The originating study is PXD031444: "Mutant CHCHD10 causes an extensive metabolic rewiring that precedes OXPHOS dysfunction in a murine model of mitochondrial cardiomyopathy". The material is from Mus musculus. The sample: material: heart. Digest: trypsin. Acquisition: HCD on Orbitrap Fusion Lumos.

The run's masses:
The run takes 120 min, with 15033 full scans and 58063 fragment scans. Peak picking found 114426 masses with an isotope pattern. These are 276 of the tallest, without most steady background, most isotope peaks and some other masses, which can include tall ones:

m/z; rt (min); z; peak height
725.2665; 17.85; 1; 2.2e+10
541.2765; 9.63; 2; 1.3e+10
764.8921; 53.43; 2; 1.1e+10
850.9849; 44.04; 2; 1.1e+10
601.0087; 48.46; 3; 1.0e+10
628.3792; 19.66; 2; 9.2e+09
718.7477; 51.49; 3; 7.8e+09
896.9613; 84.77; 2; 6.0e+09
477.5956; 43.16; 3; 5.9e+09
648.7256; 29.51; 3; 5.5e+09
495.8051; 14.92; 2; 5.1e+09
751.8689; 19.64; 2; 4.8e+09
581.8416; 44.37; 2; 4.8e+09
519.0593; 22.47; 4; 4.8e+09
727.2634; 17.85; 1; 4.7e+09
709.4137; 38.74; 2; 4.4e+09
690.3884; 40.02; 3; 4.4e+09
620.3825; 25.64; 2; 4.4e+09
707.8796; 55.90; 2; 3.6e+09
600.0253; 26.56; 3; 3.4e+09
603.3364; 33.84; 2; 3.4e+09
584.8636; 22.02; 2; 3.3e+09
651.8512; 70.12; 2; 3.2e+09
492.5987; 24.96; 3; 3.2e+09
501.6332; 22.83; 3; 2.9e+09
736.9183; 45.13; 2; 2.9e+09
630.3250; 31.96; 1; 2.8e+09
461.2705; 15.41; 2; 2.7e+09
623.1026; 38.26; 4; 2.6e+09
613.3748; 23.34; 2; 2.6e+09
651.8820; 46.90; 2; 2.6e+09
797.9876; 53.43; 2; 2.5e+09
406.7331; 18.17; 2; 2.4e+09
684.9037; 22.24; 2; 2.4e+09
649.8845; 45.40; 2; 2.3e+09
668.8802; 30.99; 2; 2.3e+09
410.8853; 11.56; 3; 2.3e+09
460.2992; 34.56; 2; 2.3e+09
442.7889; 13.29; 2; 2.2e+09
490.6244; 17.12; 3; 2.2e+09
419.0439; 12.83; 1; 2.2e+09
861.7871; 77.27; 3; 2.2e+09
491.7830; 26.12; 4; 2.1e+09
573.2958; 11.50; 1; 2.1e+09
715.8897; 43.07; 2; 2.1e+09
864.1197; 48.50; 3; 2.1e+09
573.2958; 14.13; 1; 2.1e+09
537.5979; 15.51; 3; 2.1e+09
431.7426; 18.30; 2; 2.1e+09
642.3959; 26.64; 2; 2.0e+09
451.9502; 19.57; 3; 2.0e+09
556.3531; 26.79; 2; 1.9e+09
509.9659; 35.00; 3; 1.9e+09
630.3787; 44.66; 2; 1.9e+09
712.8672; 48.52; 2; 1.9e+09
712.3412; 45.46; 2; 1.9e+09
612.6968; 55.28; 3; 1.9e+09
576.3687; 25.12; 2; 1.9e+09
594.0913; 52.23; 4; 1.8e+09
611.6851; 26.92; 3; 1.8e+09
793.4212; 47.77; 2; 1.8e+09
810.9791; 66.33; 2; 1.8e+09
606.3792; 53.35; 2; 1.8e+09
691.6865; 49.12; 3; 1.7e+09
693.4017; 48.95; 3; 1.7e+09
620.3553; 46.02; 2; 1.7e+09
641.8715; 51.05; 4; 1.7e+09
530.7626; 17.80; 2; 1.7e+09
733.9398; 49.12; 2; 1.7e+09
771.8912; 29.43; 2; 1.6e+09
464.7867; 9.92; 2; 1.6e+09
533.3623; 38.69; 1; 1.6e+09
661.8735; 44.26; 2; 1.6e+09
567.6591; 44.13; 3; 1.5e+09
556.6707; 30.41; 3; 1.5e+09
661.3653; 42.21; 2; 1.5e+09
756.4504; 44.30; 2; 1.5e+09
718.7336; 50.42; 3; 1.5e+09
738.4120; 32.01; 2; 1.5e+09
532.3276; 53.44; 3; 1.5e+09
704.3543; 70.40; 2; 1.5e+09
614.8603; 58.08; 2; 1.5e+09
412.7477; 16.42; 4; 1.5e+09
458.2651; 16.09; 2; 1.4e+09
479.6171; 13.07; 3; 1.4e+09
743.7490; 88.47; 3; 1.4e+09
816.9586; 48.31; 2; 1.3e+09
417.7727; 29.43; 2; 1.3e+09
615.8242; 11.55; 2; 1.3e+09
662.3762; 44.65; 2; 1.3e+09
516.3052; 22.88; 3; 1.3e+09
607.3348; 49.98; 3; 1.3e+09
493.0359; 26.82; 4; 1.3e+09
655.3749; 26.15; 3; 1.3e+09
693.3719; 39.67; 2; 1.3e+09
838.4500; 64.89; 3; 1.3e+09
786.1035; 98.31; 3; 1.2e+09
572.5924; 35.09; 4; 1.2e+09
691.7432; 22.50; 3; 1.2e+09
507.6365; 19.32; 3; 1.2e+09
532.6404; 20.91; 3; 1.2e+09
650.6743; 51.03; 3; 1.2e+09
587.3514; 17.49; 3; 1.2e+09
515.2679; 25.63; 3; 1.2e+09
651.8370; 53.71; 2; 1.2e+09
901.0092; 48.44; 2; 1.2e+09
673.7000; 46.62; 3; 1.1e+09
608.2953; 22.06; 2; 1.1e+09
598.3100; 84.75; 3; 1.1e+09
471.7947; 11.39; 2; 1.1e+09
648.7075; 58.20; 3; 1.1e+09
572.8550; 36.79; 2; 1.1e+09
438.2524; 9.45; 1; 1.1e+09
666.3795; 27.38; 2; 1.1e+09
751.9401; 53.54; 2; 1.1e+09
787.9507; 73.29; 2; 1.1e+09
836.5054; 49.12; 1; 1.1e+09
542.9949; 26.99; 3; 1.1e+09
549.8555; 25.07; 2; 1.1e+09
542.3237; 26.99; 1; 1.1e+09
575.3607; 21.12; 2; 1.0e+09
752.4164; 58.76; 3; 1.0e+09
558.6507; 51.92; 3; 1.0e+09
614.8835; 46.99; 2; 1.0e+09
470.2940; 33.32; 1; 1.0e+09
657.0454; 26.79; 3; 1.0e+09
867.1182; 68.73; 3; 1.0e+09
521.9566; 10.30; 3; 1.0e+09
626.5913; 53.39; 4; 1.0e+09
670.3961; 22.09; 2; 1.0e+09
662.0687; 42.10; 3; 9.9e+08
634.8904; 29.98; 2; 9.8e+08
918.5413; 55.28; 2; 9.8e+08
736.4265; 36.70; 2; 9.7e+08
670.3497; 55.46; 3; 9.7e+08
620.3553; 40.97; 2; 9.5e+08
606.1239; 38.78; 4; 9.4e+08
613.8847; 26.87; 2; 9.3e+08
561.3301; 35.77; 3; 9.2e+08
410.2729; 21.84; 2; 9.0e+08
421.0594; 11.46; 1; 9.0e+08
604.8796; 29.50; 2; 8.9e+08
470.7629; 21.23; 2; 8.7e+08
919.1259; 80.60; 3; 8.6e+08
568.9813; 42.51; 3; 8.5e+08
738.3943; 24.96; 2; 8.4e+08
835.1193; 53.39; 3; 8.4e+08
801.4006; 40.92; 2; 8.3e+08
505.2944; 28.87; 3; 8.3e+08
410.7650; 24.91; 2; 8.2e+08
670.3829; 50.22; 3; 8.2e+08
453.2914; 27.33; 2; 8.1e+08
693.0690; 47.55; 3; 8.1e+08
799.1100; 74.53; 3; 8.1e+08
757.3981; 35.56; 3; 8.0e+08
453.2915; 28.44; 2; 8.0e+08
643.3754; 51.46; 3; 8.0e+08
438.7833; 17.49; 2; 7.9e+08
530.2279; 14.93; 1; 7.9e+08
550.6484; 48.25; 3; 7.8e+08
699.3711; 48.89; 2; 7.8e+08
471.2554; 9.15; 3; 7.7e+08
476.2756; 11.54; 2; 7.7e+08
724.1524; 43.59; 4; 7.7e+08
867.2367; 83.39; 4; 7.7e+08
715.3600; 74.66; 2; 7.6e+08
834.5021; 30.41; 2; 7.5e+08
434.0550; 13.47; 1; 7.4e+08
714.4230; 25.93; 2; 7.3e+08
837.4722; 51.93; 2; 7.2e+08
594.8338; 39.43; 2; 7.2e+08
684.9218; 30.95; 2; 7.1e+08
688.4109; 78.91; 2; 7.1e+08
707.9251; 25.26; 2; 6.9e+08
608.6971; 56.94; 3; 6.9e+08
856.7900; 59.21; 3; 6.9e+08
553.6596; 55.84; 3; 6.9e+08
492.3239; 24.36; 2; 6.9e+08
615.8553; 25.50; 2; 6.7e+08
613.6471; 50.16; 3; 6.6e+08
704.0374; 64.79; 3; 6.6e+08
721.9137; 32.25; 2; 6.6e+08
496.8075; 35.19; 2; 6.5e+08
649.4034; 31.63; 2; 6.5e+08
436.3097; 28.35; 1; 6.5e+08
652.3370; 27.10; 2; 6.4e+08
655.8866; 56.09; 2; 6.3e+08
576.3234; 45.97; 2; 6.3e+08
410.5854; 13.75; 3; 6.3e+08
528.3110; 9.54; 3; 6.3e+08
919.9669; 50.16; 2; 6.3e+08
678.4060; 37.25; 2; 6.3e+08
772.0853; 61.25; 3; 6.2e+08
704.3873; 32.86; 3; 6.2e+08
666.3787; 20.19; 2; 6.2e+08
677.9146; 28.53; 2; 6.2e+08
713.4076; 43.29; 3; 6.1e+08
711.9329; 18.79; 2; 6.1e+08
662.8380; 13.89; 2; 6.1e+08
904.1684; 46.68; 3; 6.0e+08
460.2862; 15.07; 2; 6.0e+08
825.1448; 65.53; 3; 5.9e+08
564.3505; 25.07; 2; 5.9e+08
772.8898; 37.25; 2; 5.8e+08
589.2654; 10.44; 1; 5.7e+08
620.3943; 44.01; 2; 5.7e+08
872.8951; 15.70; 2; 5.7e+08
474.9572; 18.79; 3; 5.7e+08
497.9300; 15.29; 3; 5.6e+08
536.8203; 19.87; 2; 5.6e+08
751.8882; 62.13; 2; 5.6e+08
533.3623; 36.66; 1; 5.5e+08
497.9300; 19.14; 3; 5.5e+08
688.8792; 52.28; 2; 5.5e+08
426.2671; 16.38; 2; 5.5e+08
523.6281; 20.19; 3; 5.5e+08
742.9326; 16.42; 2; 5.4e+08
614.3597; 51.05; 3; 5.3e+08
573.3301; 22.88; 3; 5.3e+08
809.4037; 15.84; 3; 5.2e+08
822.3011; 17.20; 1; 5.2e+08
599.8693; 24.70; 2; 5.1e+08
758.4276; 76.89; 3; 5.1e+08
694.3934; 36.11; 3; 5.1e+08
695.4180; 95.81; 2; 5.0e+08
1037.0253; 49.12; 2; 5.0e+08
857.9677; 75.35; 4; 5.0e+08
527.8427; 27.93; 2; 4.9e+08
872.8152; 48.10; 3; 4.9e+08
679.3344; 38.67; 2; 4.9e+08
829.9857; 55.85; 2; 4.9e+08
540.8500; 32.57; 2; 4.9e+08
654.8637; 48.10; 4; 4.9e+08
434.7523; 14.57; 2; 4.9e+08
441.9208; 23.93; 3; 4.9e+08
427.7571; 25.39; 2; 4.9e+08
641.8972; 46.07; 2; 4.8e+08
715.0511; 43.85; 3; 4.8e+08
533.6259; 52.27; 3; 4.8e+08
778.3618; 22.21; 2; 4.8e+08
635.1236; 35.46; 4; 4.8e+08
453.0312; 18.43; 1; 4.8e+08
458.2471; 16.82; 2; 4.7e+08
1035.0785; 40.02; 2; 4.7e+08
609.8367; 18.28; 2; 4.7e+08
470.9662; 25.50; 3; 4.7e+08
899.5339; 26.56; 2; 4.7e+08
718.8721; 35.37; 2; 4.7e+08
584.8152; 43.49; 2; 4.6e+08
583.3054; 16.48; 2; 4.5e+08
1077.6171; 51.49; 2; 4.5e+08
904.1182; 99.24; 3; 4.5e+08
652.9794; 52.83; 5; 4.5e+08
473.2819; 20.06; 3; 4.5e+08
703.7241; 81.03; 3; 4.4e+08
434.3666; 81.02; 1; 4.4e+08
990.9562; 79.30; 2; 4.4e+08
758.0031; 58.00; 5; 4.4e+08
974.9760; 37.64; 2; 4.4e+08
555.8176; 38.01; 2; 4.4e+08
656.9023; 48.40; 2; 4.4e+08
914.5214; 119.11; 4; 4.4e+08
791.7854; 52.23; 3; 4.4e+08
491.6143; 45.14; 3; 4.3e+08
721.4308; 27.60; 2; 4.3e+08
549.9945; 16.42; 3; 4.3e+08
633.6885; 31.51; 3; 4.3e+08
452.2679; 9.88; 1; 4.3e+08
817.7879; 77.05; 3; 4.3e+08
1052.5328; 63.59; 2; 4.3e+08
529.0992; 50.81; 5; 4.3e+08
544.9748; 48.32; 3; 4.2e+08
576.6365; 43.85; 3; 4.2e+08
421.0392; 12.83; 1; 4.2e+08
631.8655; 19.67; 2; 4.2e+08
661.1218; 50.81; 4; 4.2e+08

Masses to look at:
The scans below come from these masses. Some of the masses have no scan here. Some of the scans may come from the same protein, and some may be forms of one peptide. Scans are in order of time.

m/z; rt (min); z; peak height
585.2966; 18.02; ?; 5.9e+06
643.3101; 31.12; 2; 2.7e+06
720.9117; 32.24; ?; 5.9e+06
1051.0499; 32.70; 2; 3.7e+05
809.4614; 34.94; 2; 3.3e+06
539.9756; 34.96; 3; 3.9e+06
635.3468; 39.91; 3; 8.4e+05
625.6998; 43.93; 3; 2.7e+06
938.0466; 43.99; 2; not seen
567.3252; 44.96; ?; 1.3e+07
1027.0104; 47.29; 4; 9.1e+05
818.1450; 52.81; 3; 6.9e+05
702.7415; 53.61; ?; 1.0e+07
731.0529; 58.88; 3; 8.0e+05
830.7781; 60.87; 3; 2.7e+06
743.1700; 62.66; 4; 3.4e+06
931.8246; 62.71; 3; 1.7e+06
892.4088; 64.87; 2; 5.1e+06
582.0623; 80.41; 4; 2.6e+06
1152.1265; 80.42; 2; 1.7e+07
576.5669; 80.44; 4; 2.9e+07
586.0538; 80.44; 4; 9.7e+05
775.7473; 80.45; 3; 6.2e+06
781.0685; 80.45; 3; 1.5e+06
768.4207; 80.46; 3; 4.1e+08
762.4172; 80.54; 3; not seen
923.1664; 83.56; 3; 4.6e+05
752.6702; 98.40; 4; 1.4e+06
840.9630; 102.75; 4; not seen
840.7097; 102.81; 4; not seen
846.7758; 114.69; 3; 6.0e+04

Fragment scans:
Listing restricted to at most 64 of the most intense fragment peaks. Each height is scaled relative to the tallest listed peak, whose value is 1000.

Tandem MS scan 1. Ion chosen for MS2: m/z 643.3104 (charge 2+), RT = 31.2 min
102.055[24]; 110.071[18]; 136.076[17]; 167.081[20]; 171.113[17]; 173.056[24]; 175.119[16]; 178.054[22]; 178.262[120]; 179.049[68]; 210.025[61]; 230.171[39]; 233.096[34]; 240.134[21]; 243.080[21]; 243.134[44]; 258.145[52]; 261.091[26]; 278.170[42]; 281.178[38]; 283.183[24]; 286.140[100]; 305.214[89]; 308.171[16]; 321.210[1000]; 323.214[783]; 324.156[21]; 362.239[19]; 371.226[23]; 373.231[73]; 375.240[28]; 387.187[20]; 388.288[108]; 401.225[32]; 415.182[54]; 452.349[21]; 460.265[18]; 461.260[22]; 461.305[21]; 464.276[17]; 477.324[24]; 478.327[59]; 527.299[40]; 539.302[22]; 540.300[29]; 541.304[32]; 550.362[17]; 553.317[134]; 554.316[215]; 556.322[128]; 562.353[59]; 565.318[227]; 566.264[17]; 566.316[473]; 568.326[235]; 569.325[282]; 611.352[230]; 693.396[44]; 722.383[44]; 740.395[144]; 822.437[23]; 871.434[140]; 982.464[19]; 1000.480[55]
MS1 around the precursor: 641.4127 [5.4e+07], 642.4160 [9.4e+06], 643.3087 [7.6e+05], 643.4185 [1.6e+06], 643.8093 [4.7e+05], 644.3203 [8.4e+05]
Annotated peaks:
- y1, 179.049
- y2, 611.352
- y3, 740.395
- y4, 871.434
- y5, 1000.480
- b2, 173.056
- b3, 286.140
- b4, 415.182
- y3-H2O, 722.383
- y5-H2O, 982.464
- a3, 258.145
- a4, 387.187
- E immonium, 102.055
- whole tag, 305.214
Peptide candidates:
  DGLEMEK[+304.2071]C[+57.0215] - firm

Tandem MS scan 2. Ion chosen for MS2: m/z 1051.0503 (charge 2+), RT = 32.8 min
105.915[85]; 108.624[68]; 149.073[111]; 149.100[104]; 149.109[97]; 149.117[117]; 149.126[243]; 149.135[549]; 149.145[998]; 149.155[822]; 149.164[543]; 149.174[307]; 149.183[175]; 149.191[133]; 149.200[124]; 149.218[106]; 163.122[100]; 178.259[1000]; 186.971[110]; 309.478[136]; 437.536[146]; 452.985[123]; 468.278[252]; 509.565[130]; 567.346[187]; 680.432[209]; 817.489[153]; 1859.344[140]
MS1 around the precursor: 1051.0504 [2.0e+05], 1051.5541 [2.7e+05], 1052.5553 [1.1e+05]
Annotated peaks:
- b1, 468.278
- b2, 567.346
- b3, 680.432
- b4, 817.489
Peptide candidates:
  [+304.2071]-YVLHC[+57.0215]QGTEEEK[+304.2071] - good

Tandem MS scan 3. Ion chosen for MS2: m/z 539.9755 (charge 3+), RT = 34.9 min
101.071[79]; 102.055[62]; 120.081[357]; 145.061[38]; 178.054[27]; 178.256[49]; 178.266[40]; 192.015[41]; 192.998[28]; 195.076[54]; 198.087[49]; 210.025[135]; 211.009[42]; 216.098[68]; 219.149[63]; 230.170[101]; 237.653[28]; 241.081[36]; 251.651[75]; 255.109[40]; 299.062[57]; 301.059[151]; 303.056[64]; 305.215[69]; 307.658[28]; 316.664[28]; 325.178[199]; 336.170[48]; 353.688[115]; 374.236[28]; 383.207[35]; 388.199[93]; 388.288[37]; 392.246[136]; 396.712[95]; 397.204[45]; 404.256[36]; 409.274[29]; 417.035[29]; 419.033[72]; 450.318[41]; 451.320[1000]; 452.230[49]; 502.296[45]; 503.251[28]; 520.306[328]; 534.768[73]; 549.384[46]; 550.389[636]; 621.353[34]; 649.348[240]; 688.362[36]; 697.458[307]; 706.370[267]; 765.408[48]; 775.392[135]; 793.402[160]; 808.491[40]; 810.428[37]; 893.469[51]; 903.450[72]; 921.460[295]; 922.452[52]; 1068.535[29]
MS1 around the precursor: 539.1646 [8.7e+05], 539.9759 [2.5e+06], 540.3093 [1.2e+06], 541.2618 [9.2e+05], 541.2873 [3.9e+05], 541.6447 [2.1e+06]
Annotated peaks:
- y1, 451.320
- y2, 550.389
- y3, 697.458
- b1, 392.246
- b2, 520.306
- b3, 649.348
- b4, 706.370
- b5, 793.402
- b6, 921.460
- b7, 1068.535
- y4-NH3, 808.491
- b2-H2O, 502.296
- b4-H2O, 688.362
- b5-H2O, 775.392
- b6-H2O, 903.450
- a3, 621.353
- a5, 765.408
- a6, 893.469
- int. GS, 145.061
- int. SQ-H2O, 198.087
- int. SQ, 216.098
- Q immonium, 101.071
- E immonium, 102.055
- F immonium, 120.081
- whole tag, 305.215
Peptide candidates:
  [+304.2071]-SQEGSQFVK[+304.2071] - firm

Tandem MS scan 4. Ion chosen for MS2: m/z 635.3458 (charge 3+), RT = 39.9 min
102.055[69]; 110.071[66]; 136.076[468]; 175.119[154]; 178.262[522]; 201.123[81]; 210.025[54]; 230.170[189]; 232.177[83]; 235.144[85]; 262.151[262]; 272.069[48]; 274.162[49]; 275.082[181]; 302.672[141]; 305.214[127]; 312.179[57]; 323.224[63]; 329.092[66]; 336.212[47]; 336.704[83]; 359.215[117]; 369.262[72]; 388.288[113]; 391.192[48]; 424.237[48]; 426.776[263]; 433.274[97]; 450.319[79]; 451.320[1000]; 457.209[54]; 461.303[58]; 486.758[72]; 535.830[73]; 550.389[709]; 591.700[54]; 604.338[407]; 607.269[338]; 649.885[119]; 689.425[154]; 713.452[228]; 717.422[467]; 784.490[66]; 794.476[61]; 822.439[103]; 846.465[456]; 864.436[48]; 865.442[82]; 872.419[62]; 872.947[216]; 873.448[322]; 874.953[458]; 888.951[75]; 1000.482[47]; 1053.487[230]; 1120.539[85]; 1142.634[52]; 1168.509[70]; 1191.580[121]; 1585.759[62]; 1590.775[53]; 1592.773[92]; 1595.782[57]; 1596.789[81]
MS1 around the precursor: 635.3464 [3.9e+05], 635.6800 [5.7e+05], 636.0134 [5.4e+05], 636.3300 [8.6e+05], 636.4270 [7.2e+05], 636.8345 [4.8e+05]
Annotated peaks:
- y1, 451.320
- y2, 550.389
- y3, 713.452
- y4, 784.490
- b1, 433.274
- b3, 604.338
- b4, 717.422
- b5, 846.465
- b8, 1120.539
- b9, 1191.580
- a4, 689.425
- int. C[+57.0215]GG, 275.082
- E immonium, 102.055
- Y immonium, 136.076
- whole tag, 305.214
Peptide candidates:
  [+304.2071]-QNGIEC[+57.0215]GGAYVK[+304.2071] - firm

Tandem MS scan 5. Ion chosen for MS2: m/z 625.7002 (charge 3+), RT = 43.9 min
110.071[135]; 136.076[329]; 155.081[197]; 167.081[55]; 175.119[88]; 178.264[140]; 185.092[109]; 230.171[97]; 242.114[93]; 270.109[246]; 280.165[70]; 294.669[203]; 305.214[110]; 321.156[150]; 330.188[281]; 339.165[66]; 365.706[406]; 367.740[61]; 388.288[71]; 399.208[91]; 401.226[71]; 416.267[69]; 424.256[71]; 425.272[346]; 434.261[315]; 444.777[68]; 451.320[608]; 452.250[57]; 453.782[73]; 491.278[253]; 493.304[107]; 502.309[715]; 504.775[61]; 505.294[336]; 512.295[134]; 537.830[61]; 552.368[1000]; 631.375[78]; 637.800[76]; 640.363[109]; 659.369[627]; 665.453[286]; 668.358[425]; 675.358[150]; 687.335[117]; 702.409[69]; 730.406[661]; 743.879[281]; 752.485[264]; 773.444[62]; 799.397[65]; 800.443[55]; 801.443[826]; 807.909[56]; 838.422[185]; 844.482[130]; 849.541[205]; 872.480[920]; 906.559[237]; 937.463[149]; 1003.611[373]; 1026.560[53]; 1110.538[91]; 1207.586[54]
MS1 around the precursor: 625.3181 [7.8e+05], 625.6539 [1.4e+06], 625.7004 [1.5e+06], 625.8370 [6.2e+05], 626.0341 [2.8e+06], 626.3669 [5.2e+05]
Annotated peaks:
- y1, 451.320
- y2, 552.368
- y3, 665.453
- y4, 752.485
- y5, 849.541
- y5^2, 425.272
- y6, 906.559
- y6^2, 453.782
- y7, 1003.611
- y7^2, 502.309
- y8^2, 537.830
- b1, 434.261
- b2, 491.278
- b4, 659.369
- b5, 730.406
- b6, 801.443
- b7, 872.480
- b9, 1026.560
- y4-H2O^2, 367.740
- y5-H2O^2, 416.267
- y6-H2O^2, 444.777
- y7-H2O^2, 493.304
- a4, 631.375
- a5, 702.409
- a6, 773.444
- a7, 844.482
- int. GP, 155.081
- int. PS-H2O, 167.081
- int. PS, 185.092
- int. GPS, 242.114
- int. PGPS, 339.165
- int. PGPSL, 452.250
- whole tag, 305.214
Peptide candidates:
  [+304.2071]-EGPAAAAPGPSLTK[+304.2071] - firm

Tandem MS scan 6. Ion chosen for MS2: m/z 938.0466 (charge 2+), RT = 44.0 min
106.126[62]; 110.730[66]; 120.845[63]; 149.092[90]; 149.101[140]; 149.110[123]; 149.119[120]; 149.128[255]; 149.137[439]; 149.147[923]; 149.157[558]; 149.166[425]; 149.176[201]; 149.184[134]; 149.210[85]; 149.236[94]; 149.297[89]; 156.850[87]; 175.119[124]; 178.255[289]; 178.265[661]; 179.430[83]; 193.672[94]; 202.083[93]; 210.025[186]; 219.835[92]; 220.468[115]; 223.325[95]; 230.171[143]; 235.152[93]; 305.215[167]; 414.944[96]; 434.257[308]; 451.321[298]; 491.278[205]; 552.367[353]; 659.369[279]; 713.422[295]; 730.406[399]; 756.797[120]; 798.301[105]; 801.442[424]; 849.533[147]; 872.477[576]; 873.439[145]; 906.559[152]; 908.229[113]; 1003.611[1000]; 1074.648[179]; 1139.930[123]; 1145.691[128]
The same neutral mass as scan 5, in a different charge state and at about the same time. Recurring here: scan 5's b5, b6, b7, y1, y2, y5, y6 and y7.
Annotated peaks:
- y1, 451.321
- y2, 552.367
- y5, 849.533
- y6, 906.559
- y7, 1003.611
- y8, 1074.648
- y9, 1145.691
- b1, 434.257
- b2, 491.278
- b4, 659.369
- b5, 730.406
- b6, 801.442
- b7, 872.477
- whole tag, 305.215
Peptide candidates:
  [+304.2071]-EGPAAAAPGPSLTK[+304.2071] - firm

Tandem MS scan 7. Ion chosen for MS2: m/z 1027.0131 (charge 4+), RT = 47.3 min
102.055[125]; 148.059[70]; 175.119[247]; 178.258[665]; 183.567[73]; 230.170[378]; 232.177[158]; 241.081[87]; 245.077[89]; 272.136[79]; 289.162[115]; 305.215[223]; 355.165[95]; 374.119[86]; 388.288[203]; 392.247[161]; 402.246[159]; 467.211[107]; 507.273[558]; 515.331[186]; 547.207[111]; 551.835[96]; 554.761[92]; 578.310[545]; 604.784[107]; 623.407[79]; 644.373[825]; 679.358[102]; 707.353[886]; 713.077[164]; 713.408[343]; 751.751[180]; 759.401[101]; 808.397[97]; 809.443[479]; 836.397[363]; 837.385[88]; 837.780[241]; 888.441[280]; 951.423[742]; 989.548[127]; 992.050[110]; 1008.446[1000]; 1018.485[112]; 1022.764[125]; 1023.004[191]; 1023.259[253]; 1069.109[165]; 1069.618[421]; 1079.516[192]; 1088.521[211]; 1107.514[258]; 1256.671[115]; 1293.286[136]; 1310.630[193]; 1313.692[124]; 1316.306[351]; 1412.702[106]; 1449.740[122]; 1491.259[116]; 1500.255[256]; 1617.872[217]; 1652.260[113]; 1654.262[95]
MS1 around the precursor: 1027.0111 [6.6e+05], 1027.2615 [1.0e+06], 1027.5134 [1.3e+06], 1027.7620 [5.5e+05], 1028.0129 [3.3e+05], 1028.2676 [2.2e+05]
Annotated peaks:
- y1, 175.119
- y2, 289.162
- y3, 402.246
- y4, 515.331
- y5, 644.373
- y6, 759.401
- y7, 888.441
- y9, 1088.521
- y11, 1617.872
- y11^2, 809.443
- y13^2, 1069.109
- y13^3, 713.077
- b1, 392.247
- b2, 507.273
- b3, 578.310
- b4, 707.353
- b5, 836.397
- b6, 951.423
- b7, 1008.446
- b8, 1107.514
- y2-NH3, 272.136
- y21-NH3^2, 1491.259
- b20-H2O^2, 1500.255
- a4, 679.358
- a5, 808.397
- a8, 1079.516
- int. ED, 245.077
- int. EED, 374.119
- E immonium, 102.055
- whole tag, 305.215
- y13^3 13C, 713.408
Peptide candidates:
  [+304.2071]-SDAEEDGVTGSQDEEDSK[+304.2071]PK[+304.2071]AEEDEILNR - firm

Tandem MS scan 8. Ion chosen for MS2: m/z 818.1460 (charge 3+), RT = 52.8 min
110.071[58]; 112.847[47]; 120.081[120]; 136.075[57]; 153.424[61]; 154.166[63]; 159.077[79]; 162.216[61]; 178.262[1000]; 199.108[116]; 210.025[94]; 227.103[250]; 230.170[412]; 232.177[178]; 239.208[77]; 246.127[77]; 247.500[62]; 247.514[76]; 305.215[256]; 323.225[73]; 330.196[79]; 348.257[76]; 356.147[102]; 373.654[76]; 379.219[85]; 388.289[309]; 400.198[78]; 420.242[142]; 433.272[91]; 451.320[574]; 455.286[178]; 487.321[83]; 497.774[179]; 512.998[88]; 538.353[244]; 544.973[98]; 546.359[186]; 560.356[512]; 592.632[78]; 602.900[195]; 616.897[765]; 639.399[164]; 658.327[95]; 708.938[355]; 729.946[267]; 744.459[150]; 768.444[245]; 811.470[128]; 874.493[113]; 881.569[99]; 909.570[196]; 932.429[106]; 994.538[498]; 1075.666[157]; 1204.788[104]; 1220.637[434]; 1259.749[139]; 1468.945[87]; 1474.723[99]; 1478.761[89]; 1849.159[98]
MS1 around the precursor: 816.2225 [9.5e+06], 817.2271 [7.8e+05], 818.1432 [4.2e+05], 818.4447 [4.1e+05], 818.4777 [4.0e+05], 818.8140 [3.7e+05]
Annotated peaks:
- y1, 451.320
- y2, 538.353
- y3, 639.399
- y4, 768.444
- y6, 994.538
- y6^2, 497.774
- y8, 1220.637
- b1, 420.242
- b3, 909.570
- b3^2, 455.286
- b5^2, 560.356
- b6^2, 616.897
- b8^2, 729.946
- a3, 881.569
- int. PE-CO, 199.108
- int. PE, 227.103
- int. EPE, 356.147
- whole tag, 305.215
Peptide candidates:
  [+304.2071]-DGK[+304.2071]PLLPEPEETSK[+304.2071] - firm

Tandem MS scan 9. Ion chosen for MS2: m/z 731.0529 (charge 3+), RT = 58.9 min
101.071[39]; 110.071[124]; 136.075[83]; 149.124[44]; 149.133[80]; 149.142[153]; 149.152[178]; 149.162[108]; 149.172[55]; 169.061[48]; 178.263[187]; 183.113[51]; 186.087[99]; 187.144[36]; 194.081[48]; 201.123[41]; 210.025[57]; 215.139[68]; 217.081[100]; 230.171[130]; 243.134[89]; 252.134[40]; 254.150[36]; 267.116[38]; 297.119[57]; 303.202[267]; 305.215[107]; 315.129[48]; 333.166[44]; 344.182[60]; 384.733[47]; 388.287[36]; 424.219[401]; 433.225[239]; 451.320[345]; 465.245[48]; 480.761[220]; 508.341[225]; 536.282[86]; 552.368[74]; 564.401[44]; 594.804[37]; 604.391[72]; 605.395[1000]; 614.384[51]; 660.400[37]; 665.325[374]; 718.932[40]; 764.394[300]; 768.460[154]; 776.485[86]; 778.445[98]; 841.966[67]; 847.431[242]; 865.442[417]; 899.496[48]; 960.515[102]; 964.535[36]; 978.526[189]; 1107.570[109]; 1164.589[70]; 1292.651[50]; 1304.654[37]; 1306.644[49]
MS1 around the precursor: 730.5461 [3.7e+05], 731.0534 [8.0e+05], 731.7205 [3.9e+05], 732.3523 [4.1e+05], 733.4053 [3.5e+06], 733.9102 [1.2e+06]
Annotated peaks:
- y1, 451.320
- y2, 508.341
- y3, 605.395
- y3^2, 303.202
- y4, 768.460
- y4^2, 384.733
- y5, 899.496
- b1, 465.245
- b2, 536.282
- b3, 665.325
- b4, 764.394
- b5, 865.442
- b6, 978.526
- b7, 1107.570
- b8, 1164.589
- b9, 1292.651
- b5-H2O, 847.431
- b6-H2O, 960.515
- int. VT-H2O, 183.113
- int. GQ, 186.087
- int. TL-CO, 187.144
- int. VT, 201.123
- int. TL, 215.139
- int. LE, 243.134
- int. EGQ-H2O, 297.119
- int. EGQ, 315.129
- int. TLE, 344.182
- Q immonium, 101.071
- Y immonium, 136.075
- whole tag, 305.215
Peptide candidates:
  [+304.2071]-C[+57.0215]AEVTLEGQMYPGK[+304.2071] - firm

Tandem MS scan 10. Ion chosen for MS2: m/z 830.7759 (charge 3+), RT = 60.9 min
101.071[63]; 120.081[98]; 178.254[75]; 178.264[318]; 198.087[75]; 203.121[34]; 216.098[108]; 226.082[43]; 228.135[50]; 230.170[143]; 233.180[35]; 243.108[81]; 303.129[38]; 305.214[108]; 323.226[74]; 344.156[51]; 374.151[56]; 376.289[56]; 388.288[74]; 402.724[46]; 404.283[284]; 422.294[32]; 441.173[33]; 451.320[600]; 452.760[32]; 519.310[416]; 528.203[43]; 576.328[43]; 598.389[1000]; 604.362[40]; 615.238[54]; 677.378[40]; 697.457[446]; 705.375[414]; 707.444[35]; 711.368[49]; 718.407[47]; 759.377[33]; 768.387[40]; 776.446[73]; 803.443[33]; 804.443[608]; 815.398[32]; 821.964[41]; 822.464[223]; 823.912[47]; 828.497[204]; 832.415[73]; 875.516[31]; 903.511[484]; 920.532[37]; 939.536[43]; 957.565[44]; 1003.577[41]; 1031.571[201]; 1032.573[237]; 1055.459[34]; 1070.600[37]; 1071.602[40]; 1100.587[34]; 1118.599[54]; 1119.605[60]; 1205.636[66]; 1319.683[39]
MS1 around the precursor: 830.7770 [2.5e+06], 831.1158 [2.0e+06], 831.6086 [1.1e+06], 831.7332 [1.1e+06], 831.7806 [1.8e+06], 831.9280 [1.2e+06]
Annotated peaks:
- y1, 451.320
- y2, 598.389
- y3, 697.457
- y4, 828.497
- y6, 1070.600
- b1, 404.283
- b2, 519.310
- b3, 576.328
- b4, 705.375
- b5, 804.443
- b6, 903.511
- b7, 1031.571
- b8, 1118.599
- b9, 1205.636
- b10, 1319.683
- y5-NH3, 939.536
- b8-H2O, 1100.587
- a1, 376.289
- a4, 677.378
- a5, 776.446
- a6, 875.516
- a7, 1003.577
- int. QS-H2O, 198.087
- int. QS, 216.098
- int. VQ, 228.135
- int. NQ, 243.108
- int. QSS, 303.129
- int. TNQ, 344.156
- int. NQM, 374.151
- Q immonium, 101.071
- F immonium, 120.081
- whole tag, 305.214
- b7 13C, 1032.573
- y6 13C, 1071.602
- b8 13C, 1119.605
Peptide candidates:
  [+304.2071]-VN[+0.9840]GEVVQSSNTNQMVFK[+304.2071] - firm

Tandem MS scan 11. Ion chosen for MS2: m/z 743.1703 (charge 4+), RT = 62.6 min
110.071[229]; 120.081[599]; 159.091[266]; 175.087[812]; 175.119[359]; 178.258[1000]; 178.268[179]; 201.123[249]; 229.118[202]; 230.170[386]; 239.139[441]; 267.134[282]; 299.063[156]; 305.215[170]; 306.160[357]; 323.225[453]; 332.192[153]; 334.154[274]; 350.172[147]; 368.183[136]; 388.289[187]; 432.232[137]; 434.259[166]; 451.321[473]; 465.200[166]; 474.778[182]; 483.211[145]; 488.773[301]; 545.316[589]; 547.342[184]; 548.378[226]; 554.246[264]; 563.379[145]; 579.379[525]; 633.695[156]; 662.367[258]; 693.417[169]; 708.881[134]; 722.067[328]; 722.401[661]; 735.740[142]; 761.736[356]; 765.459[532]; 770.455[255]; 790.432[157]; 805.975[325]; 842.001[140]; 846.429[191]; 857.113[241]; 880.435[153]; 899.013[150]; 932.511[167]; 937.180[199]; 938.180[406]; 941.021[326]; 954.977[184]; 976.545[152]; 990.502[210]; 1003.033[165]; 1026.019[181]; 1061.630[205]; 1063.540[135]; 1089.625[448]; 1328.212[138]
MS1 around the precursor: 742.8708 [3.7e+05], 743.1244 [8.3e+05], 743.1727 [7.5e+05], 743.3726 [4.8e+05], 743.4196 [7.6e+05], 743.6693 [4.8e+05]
Annotated peaks:
- y1, 451.321
- y3, 579.379
- y4, 765.459
- y11^2, 941.021
- b3^2, 332.192
- b5^2, 432.232
- b6, 976.545
- b6^2, 488.773
- b7, 1089.625
- b7^2, 545.316
- b14^3, 735.740
- y11-NH3^2, 932.511
- b5-NH3, 846.429
- a7, 1061.630
- W immonium, 159.091
- whole tag, 305.215
Peptide candidates:
  [+304.2071]-SRDEALLPNDDELK[+304.2071]WGAK[+304.2071] - good

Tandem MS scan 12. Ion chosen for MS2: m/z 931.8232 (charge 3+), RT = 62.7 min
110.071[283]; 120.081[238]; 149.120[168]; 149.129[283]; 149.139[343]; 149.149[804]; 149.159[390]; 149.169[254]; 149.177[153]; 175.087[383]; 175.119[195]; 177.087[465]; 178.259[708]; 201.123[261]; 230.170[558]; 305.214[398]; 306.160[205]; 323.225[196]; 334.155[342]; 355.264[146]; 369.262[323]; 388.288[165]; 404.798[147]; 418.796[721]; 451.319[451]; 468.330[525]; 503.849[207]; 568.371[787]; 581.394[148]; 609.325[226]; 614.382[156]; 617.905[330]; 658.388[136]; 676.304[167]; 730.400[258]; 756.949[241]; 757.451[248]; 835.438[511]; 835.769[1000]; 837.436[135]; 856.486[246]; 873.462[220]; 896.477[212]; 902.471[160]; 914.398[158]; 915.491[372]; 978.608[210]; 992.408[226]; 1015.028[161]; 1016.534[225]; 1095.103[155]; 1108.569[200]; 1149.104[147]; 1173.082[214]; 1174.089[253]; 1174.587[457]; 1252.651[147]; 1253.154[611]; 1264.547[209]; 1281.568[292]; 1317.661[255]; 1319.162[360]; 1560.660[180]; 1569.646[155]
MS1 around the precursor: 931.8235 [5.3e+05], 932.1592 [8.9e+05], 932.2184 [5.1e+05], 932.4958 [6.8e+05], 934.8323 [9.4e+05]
Annotated peaks:
- y2, 177.087
- y11, 1281.568
- b1^2, 369.262
- b2^2, 418.796
- b3^2, 468.330
- b4^2, 503.849
- b5^2, 568.371
- b6^2, 617.905
- b8^2, 756.949
- b16^2, 1252.651
- y11-NH3, 1264.547
- F immonium, 120.081
- whole tag, 305.214
- b8^2 13C, 757.451
Peptide candidates:
  [+304.2071]-K[+304.2071]VVAEVYDQERFDNSDLSA - firm

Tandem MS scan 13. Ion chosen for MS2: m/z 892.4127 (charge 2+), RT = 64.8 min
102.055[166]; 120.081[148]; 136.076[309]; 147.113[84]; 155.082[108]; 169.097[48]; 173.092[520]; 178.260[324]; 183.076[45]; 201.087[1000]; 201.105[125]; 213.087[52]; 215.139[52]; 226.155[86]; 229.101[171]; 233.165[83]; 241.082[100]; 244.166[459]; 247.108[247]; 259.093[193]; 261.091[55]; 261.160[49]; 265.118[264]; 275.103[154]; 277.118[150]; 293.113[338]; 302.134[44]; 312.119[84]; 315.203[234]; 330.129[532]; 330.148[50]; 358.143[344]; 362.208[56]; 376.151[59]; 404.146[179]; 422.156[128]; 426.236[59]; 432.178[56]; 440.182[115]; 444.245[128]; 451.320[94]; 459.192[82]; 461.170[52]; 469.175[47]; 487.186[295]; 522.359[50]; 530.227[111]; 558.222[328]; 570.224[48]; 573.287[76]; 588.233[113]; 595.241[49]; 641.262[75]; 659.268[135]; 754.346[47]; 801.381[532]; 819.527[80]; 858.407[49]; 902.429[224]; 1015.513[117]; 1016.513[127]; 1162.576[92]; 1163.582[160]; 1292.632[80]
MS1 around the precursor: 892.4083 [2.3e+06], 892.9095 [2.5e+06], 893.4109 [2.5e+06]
Annotated peaks: no assignments
Peptide candidates: no peptide assigned

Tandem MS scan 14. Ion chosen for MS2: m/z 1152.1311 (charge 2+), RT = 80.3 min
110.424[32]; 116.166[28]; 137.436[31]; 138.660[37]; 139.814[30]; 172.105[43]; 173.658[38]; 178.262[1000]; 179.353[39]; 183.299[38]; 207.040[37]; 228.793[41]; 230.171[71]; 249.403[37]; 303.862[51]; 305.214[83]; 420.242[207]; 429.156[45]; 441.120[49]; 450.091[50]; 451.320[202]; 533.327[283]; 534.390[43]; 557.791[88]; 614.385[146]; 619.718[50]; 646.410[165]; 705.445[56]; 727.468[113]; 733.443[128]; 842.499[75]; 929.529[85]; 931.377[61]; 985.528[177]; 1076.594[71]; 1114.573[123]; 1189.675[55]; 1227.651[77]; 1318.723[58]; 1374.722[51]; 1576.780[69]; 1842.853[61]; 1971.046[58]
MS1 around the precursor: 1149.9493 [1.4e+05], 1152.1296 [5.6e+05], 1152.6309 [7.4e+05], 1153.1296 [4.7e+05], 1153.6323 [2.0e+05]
Annotated peaks:
- y1, 451.320
- y2, 614.385
- y3, 727.468
- y4, 842.499
- y5, 929.529
- y6, 1076.594
- y7, 1189.675
- y8, 1318.723
- b1, 420.242
- b2, 533.327
- b3, 646.410
- b4, 733.443
- b6, 985.528
- b7, 1114.573
- b7^2, 557.791
- b8, 1227.651
- b9, 1374.722
- b11, 1576.780
- a4, 705.445
- whole tag, 305.214
Peptide candidates:
  [+304.2071]-DLISHDELFSDIYK[+304.2071] - firm

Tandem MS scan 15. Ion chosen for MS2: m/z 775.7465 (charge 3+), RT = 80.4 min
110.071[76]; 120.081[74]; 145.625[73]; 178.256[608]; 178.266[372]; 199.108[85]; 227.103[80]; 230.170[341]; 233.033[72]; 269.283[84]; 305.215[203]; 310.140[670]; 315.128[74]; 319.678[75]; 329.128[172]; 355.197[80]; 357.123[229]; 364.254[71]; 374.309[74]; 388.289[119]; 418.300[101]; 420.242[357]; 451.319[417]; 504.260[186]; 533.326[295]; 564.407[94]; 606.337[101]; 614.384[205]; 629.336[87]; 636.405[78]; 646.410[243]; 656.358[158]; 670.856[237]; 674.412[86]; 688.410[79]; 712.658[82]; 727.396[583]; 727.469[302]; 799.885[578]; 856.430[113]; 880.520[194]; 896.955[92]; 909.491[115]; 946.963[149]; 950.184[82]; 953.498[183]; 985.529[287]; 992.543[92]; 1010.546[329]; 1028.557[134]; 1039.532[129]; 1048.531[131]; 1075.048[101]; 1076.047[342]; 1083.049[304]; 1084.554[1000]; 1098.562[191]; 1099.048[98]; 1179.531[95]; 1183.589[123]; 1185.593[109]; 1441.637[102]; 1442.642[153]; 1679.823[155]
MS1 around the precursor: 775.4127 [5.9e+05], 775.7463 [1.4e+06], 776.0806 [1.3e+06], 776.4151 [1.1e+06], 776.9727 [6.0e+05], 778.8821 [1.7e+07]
Compared with scan 14, this peptide measures about 21.97 Da heavier. The peaks in common include scan 14's b1, b2, b3, b6, y1, y2 and y3.
Annotated peaks:
- y1, 451.319
- y2, 614.384
- y3, 727.469
- y7^2, 606.337
- y8^2, 670.856
- y11, 1679.823
- y12^2, 896.955
- y13^2, 953.498
- b1, 420.242
- b2, 533.326
- b3, 646.410
- b6, 985.529
- b11^2, 799.885
- b12^2, 856.430
- H immonium, 110.071
- F immonium, 120.081
- whole tag, 305.215
Peptide candidates:
  [+304.2071]-DLISHDELFSDIYK[+304.2071] with a sodium ion in place of a proton (+21.982 Da) (unlocalised) - good

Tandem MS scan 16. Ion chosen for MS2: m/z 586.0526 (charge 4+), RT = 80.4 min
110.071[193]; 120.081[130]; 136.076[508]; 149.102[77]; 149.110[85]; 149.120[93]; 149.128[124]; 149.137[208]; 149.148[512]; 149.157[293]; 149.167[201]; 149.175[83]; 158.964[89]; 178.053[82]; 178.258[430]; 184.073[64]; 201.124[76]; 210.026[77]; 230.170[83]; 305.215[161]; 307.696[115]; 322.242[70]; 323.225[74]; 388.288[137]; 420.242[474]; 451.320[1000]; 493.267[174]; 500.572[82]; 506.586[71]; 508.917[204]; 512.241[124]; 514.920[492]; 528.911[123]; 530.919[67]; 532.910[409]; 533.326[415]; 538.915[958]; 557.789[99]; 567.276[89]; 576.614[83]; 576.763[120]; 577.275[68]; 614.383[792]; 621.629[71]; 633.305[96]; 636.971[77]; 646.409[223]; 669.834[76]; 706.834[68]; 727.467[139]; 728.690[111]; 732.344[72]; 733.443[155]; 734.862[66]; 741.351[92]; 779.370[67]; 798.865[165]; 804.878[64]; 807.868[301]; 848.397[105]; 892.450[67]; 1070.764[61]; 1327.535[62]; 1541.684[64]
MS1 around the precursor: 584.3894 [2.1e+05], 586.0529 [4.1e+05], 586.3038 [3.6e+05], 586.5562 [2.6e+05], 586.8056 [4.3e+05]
Compared with scan 14, the neutral mass is about 37.93 Da heavier. Shared peaks include scan 14's b1, b2, b3, b4, y1, y2 and y3. Moved by the same mass, divided by the ion's charge: that scan's b7^2 to 576.763.
Annotated peaks:
- y1, 451.320
- y2, 614.383
- y2^2, 307.696
- y3, 727.467
- y10^2, 804.878
- y11^2, 848.397
- b1, 420.242
- b2, 533.326
- b3, 646.409
- b4, 733.443
- b6^2, 493.267
- b7^2, 576.763
- b8^2, 633.305
- b9^2, 706.834
- b11^2, 807.868
- y8-H2O^2, 669.834
- b10-H2O^2, 741.351
- b11-H2O^2, 798.865
- int. IS, 201.124
- H immonium, 110.071
- F immonium, 120.081
- Y immonium, 136.076
- whole tag, 305.215
Peptide candidates:
  [+304.2071]-DLISHDELFSDIYK[+304.2071] and a calcium ion in place of two protons (+37.947 Da), position not fixed by the fragments - good

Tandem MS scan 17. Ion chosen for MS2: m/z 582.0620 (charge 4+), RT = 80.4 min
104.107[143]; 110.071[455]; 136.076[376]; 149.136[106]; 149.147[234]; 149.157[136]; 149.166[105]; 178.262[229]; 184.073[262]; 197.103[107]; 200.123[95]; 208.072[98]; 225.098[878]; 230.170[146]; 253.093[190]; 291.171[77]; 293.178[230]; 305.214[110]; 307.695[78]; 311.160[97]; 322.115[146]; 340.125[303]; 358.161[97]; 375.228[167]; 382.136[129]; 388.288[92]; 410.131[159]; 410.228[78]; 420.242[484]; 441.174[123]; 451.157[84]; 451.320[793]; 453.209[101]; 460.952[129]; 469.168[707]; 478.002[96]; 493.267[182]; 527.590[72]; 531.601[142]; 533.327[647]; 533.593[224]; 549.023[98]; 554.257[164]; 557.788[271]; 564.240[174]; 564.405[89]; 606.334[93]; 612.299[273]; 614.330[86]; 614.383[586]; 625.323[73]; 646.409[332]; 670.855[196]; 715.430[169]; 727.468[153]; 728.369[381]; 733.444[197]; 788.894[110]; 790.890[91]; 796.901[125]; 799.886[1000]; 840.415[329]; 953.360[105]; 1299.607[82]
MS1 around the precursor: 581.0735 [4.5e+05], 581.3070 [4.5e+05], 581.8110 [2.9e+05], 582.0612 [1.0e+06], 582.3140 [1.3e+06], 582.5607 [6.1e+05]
Annotated peaks: no assignments
Peptide candidates: no confident match

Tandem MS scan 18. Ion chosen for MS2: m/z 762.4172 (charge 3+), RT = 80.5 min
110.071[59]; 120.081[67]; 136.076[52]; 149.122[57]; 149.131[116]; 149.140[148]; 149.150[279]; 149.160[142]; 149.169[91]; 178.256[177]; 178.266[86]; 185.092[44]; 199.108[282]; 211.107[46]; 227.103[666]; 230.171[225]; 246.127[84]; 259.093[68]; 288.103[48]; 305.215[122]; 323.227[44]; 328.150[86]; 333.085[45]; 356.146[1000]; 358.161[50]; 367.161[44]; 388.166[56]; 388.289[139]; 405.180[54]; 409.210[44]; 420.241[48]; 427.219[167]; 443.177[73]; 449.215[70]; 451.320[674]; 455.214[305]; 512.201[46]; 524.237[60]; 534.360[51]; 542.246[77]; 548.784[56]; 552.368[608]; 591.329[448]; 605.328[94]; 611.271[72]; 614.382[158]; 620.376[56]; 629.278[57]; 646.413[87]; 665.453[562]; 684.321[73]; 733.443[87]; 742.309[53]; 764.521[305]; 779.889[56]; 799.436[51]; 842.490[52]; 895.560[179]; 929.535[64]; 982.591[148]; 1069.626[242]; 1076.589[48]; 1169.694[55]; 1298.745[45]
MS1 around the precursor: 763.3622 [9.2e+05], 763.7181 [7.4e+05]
Relative to scan 14, the neutral mass is about 18.02 Da lighter. Shared peaks include scan 14's b1, b3, b4, y1, y2, y4, y5 and y6. Shifted by that mass, divided by the ion's charge: scan 14's b7^2 to 548.784.
Annotated peaks:
- y1, 451.320
- y2, 614.382
- y4, 842.490
- y5, 929.535
- y6, 1076.589
- b1, 420.241
- b3, 646.413
- b4, 733.443
- b7^2, 548.784
- b8^2, 605.328
- b11^2, 779.889
- H immonium, 110.071
- F immonium, 120.081
- Y immonium, 136.076
- whole tag, 305.215
Peptide candidates:
  [+304.2071]-DLISHD[-18.0106]ELFSDIYK[+304.2071] - tentative
  [+304.2071]-DLISHDE[-18.0106]LFSDIYK[+304.2071] - speculative
Too few site-determining ions to place the modification firmly.

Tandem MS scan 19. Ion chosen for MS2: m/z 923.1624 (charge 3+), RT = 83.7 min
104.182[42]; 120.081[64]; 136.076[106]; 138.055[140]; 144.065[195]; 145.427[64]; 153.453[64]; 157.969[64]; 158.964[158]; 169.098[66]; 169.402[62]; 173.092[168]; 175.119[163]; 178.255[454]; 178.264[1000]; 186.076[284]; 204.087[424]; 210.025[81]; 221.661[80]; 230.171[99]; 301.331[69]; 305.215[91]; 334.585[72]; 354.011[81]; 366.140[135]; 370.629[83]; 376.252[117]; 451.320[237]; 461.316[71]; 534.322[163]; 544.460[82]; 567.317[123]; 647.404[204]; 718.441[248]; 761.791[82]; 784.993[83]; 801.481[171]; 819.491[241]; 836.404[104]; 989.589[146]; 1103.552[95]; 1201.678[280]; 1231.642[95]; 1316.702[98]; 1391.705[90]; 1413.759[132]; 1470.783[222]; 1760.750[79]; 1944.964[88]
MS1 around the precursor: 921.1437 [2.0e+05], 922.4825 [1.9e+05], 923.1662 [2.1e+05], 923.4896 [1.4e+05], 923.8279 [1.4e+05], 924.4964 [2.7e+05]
Annotated peaks:
- y1, 175.119
- y12, 1316.702
- y13, 1413.759
- y14, 1470.783
- b1, 376.252
- b3, 534.322
- b4, 647.404
- b5, 718.441
- b6, 819.491
- b8, 989.589
- b6-H2O, 801.481
- HexNAc fragment, 138.055
- HexNAc fragment, 144.065
- HexNAc-H2O, 186.076
- HexNAc, 204.087
- HexHexNAc, 366.140
- Y0^2, 1201.678
- int. AT, 173.092
- whole tag, 305.215
Peptide candidates:
  [+304.2071]-ASALATIGPPTELITSEVTAR and O-linked sugar of composition HexNAc1Hex1 (+365.132 Da), position not fixed by the fragments - good

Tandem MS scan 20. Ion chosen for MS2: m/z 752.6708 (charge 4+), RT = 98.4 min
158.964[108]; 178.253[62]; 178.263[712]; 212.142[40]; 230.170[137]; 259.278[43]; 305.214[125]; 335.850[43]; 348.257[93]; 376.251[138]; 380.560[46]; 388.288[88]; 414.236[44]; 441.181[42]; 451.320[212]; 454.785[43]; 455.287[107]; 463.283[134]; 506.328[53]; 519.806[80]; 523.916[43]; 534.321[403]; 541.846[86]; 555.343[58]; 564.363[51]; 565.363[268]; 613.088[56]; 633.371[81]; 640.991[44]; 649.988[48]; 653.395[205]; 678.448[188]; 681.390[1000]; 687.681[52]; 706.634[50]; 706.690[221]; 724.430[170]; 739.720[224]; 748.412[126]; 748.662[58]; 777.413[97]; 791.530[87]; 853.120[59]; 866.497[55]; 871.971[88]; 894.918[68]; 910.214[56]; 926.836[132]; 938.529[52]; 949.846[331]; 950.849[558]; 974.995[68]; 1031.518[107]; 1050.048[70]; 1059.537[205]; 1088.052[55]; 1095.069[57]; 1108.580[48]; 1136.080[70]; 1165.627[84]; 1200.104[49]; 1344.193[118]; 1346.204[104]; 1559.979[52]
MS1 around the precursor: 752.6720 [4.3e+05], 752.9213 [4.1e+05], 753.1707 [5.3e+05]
Annotated peaks:
- y1, 451.320
- y2, 565.363
- y3, 678.448
- y4, 791.530
- y12^2, 871.971
- y15^2, 1050.048
- y17^2, 1136.080
- b3^2, 455.287
- b4^2, 519.806
- b6^2, 633.371
- b13^2, 1059.537
- precursor-NH3^4, 748.412
- whole tag, 305.214
- precursor-NH3^4 13C, 748.662
Peptide candidates:
  [+304.2071]-K[+304.2071]GDEVQC[+57.0215]EIEELGVIINK[+304.2071] plus a sodium ion in place of a proton (+21.982 Da), site not determined - good

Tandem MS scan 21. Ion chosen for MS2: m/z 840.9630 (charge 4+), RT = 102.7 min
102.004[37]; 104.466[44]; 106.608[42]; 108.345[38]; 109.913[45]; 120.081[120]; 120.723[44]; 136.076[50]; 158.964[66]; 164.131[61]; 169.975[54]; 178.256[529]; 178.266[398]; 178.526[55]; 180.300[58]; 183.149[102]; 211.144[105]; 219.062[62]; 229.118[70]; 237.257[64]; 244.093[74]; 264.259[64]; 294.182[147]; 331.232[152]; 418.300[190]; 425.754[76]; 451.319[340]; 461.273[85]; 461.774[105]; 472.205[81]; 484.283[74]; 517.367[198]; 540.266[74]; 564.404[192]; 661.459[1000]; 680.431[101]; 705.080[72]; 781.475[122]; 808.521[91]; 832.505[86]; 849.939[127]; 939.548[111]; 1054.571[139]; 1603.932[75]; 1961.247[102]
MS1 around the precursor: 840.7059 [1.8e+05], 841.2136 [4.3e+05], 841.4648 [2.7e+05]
Annotated peaks:
- y1, 451.319
- y2, 564.404
- y3, 661.459
- y3^2, 331.232
- y4, 808.521
- b1, 418.300
- b2, 517.367
- b3, 680.431
- b4, 781.475
- b6, 939.548
- b7, 1054.571
- int. PI-CO, 183.149
- int. PI, 211.144
- int. EV, 229.118
- int. NE, 244.093
- int. NEVE, 472.205
- F immonium, 120.081
- Y immonium, 136.076
Peptide candidates:
  [+304.2071]-IVYTSADGTEINEVEVDPITTFPLK[+304.2071] with an M+1 precursor - good

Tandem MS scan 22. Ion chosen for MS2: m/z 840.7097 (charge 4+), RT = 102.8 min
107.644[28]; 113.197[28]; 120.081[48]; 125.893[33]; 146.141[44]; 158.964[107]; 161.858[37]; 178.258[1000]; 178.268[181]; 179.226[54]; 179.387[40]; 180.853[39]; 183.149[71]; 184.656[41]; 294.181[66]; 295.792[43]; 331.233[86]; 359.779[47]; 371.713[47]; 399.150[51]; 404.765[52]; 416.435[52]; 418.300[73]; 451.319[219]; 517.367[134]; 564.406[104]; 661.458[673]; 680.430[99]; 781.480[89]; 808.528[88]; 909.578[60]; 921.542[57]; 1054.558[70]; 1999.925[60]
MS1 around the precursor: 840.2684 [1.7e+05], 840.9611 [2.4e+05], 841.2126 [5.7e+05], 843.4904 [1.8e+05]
Annotated peaks:
- y1, 451.319
- y2, 564.406
- y3, 661.458
- y3^2, 331.233
- y4, 808.528
- y4^2, 404.765
- y5, 909.578
- b1, 418.300
- b2, 517.367
- b3, 680.430
- b4, 781.480
- b6-H2O, 921.542
- F immonium, 120.081
Peptide candidates:
  [+304.2071]-IVYTSADGTEINEVEVDPITTFPLK[+304.2071] - good

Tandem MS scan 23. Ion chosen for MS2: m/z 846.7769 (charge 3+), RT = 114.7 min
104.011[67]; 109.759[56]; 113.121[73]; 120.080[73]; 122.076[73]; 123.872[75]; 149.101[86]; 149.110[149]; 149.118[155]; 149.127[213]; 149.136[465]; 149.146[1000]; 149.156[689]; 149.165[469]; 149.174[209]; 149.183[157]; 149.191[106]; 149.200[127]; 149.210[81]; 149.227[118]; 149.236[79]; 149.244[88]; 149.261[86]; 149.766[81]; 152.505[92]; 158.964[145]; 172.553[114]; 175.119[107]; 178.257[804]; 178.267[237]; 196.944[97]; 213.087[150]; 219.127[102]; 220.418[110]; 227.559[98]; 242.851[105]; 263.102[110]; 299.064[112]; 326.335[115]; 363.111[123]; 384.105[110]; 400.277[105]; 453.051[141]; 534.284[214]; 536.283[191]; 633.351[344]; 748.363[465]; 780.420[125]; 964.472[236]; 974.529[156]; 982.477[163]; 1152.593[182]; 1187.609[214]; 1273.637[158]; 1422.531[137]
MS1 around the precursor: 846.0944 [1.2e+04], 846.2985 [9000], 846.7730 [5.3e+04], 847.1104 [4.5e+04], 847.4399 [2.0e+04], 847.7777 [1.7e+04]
Annotated peaks:
- y1, 175.119
- y4, 536.283
- y6, 748.363
- y8, 974.529
- y11, 1273.637
- b2, 534.284
- b3, 633.351
- b4, 780.420
- b6, 982.477
- b8, 1152.593
- b6-H2O, 964.472
- F immonium, 120.080
Peptide candidates:
  [+304.2071]-NDVFDSLGISPDLLPDDFVR - firm

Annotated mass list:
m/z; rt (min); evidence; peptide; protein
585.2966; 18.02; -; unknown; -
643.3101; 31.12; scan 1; DGLEMEK[+304.2071]C[+57.0215]; Tpt1
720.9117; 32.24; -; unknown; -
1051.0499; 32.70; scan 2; [+304.2071]-YVLHC[+57.0215]QGTEEEK[+304.2071]; Etf1
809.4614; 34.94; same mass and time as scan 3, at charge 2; [+304.2071]-SQEGSQFVK[+304.2071]; Etf1
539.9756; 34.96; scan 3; [+304.2071]-SQEGSQFVK[+304.2071]; Etf1
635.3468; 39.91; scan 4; [+304.2071]-QNGIEC[+57.0215]GGAYVK[+304.2071]; Canx
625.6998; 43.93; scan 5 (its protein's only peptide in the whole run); [+304.2071]-EGPAAAAPGPSLTK[+304.2071]; Limch1 (rests on one peptide)
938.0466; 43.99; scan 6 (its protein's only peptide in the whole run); [+304.2071]-EGPAAAAPGPSLTK[+304.2071]; Limch1 (rests on one peptide)
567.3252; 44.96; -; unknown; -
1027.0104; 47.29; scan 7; [+304.2071]-SDAEEDGVTGSQDEEDSK[+304.2071]PK[+304.2071]AEEDEILNR; Canx
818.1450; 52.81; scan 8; [+304.2071]-DGK[+304.2071]PLLPEPEETSK[+304.2071]; Cast
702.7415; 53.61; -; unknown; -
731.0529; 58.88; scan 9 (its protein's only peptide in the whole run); [+304.2071]-C[+57.0215]AEVTLEGQMYPGK[+304.2071]; Mesd (rests on one peptide)
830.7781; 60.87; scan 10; [+304.2071]-VN[+0.9840]GEVVQSSNTNQMVFK[+304.2071]; Fahd2a
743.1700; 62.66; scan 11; [+304.2071]-SRDEALLPNDDELK[+304.2071]WGAK[+304.2071]; Ngly1
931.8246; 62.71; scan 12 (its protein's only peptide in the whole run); [+304.2071]-K[+304.2071]VVAEVYDQERFDNSDLSA; Puf60 (rests on one peptide)
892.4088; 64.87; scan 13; unknown; -
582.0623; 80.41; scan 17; unknown; -
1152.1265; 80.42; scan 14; [+304.2071]-DLISHDELFSDIYK[+304.2071]; Tpt1
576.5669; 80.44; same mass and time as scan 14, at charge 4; [+304.2071]-DLISHDELFSDIYK[+304.2071]; Tpt1
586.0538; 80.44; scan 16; [+304.2071]-DLISHDELFSDIYK[+304.2071] plus a calcium ion in place of two protons (+37.947 Da), site not determined; Tpt1
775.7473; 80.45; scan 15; [+304.2071]-DLISHDELFSDIYK[+304.2071] with a sodium ion in place of a proton (+21.982 Da); the site is not settled; Tpt1
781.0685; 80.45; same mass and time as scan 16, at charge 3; [+304.2071]-DLISHDELFSDIYK[+304.2071] with a calcium ion in place of two protons (+37.947 Da); the site is not settled; Tpt1
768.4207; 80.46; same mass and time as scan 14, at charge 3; [+304.2071]-DLISHDELFSDIYK[+304.2071]; Tpt1
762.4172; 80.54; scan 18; [+304.2071]-DLISHD[-18.0106]ELFSDIYK[+304.2071] (site uncertain); Tpt1
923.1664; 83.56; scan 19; [+304.2071]-ASALATIGPPTELITSEVTAR with O-linked sugar of composition HexNAc1Hex1 (+365.132 Da) (unlocalised); Col14a1
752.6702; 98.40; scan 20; [+304.2071]-K[+304.2071]GDEVQC[+57.0215]EIEELGVIINK[+304.2071] with a sodium ion in place of a proton (+21.982 Da) (unlocalised); Fahd2a
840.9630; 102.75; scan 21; [+304.2071]-IVYTSADGTEINEVEVDPITTFPLK[+304.2071] with an M+1 precursor; Col14a1
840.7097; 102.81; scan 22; [+304.2071]-IVYTSADGTEINEVEVDPITTFPLK[+304.2071]; Col14a1
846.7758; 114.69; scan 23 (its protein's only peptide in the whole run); [+304.2071]-NDVFDSLGISPDLLPDDFVR; Sae1 (rests on one peptide)

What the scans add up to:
- Scans 1, 14, 15, 16 and 18: 2 peptides of Translationally-controlled tumor protein (Tpt1, P63028). These scans cover residues 6-19 and 165-172 of its 172 residues.
- Scans 2 and 3: 2 peptides of Eukaryotic peptide chain release factor subunit 1 (Etf1, Q8BWY3). These scans cover residues 331-342 and 396-404 of its 437 residues.
- Scans 4 and 7: 2 peptides of Calnexin (Canx, P35564). These scans cover residues 156-167 and 553-581 of its 591 residues.
- Scans 10 and 20: 2 peptides of Oxaloacetate tautomerase Fahd2a, mitochondrial (Fahd2a, Q3TC72). These scans cover residues 238-254 and 294-311 of its 313 residues.
- Scans 19, 21 and 22: 2 peptides of Collagen alpha-1(XIV) chain (Col14a1, Q80X19). These scans cover residues 348-368 and 568-592 of its 1797 residues.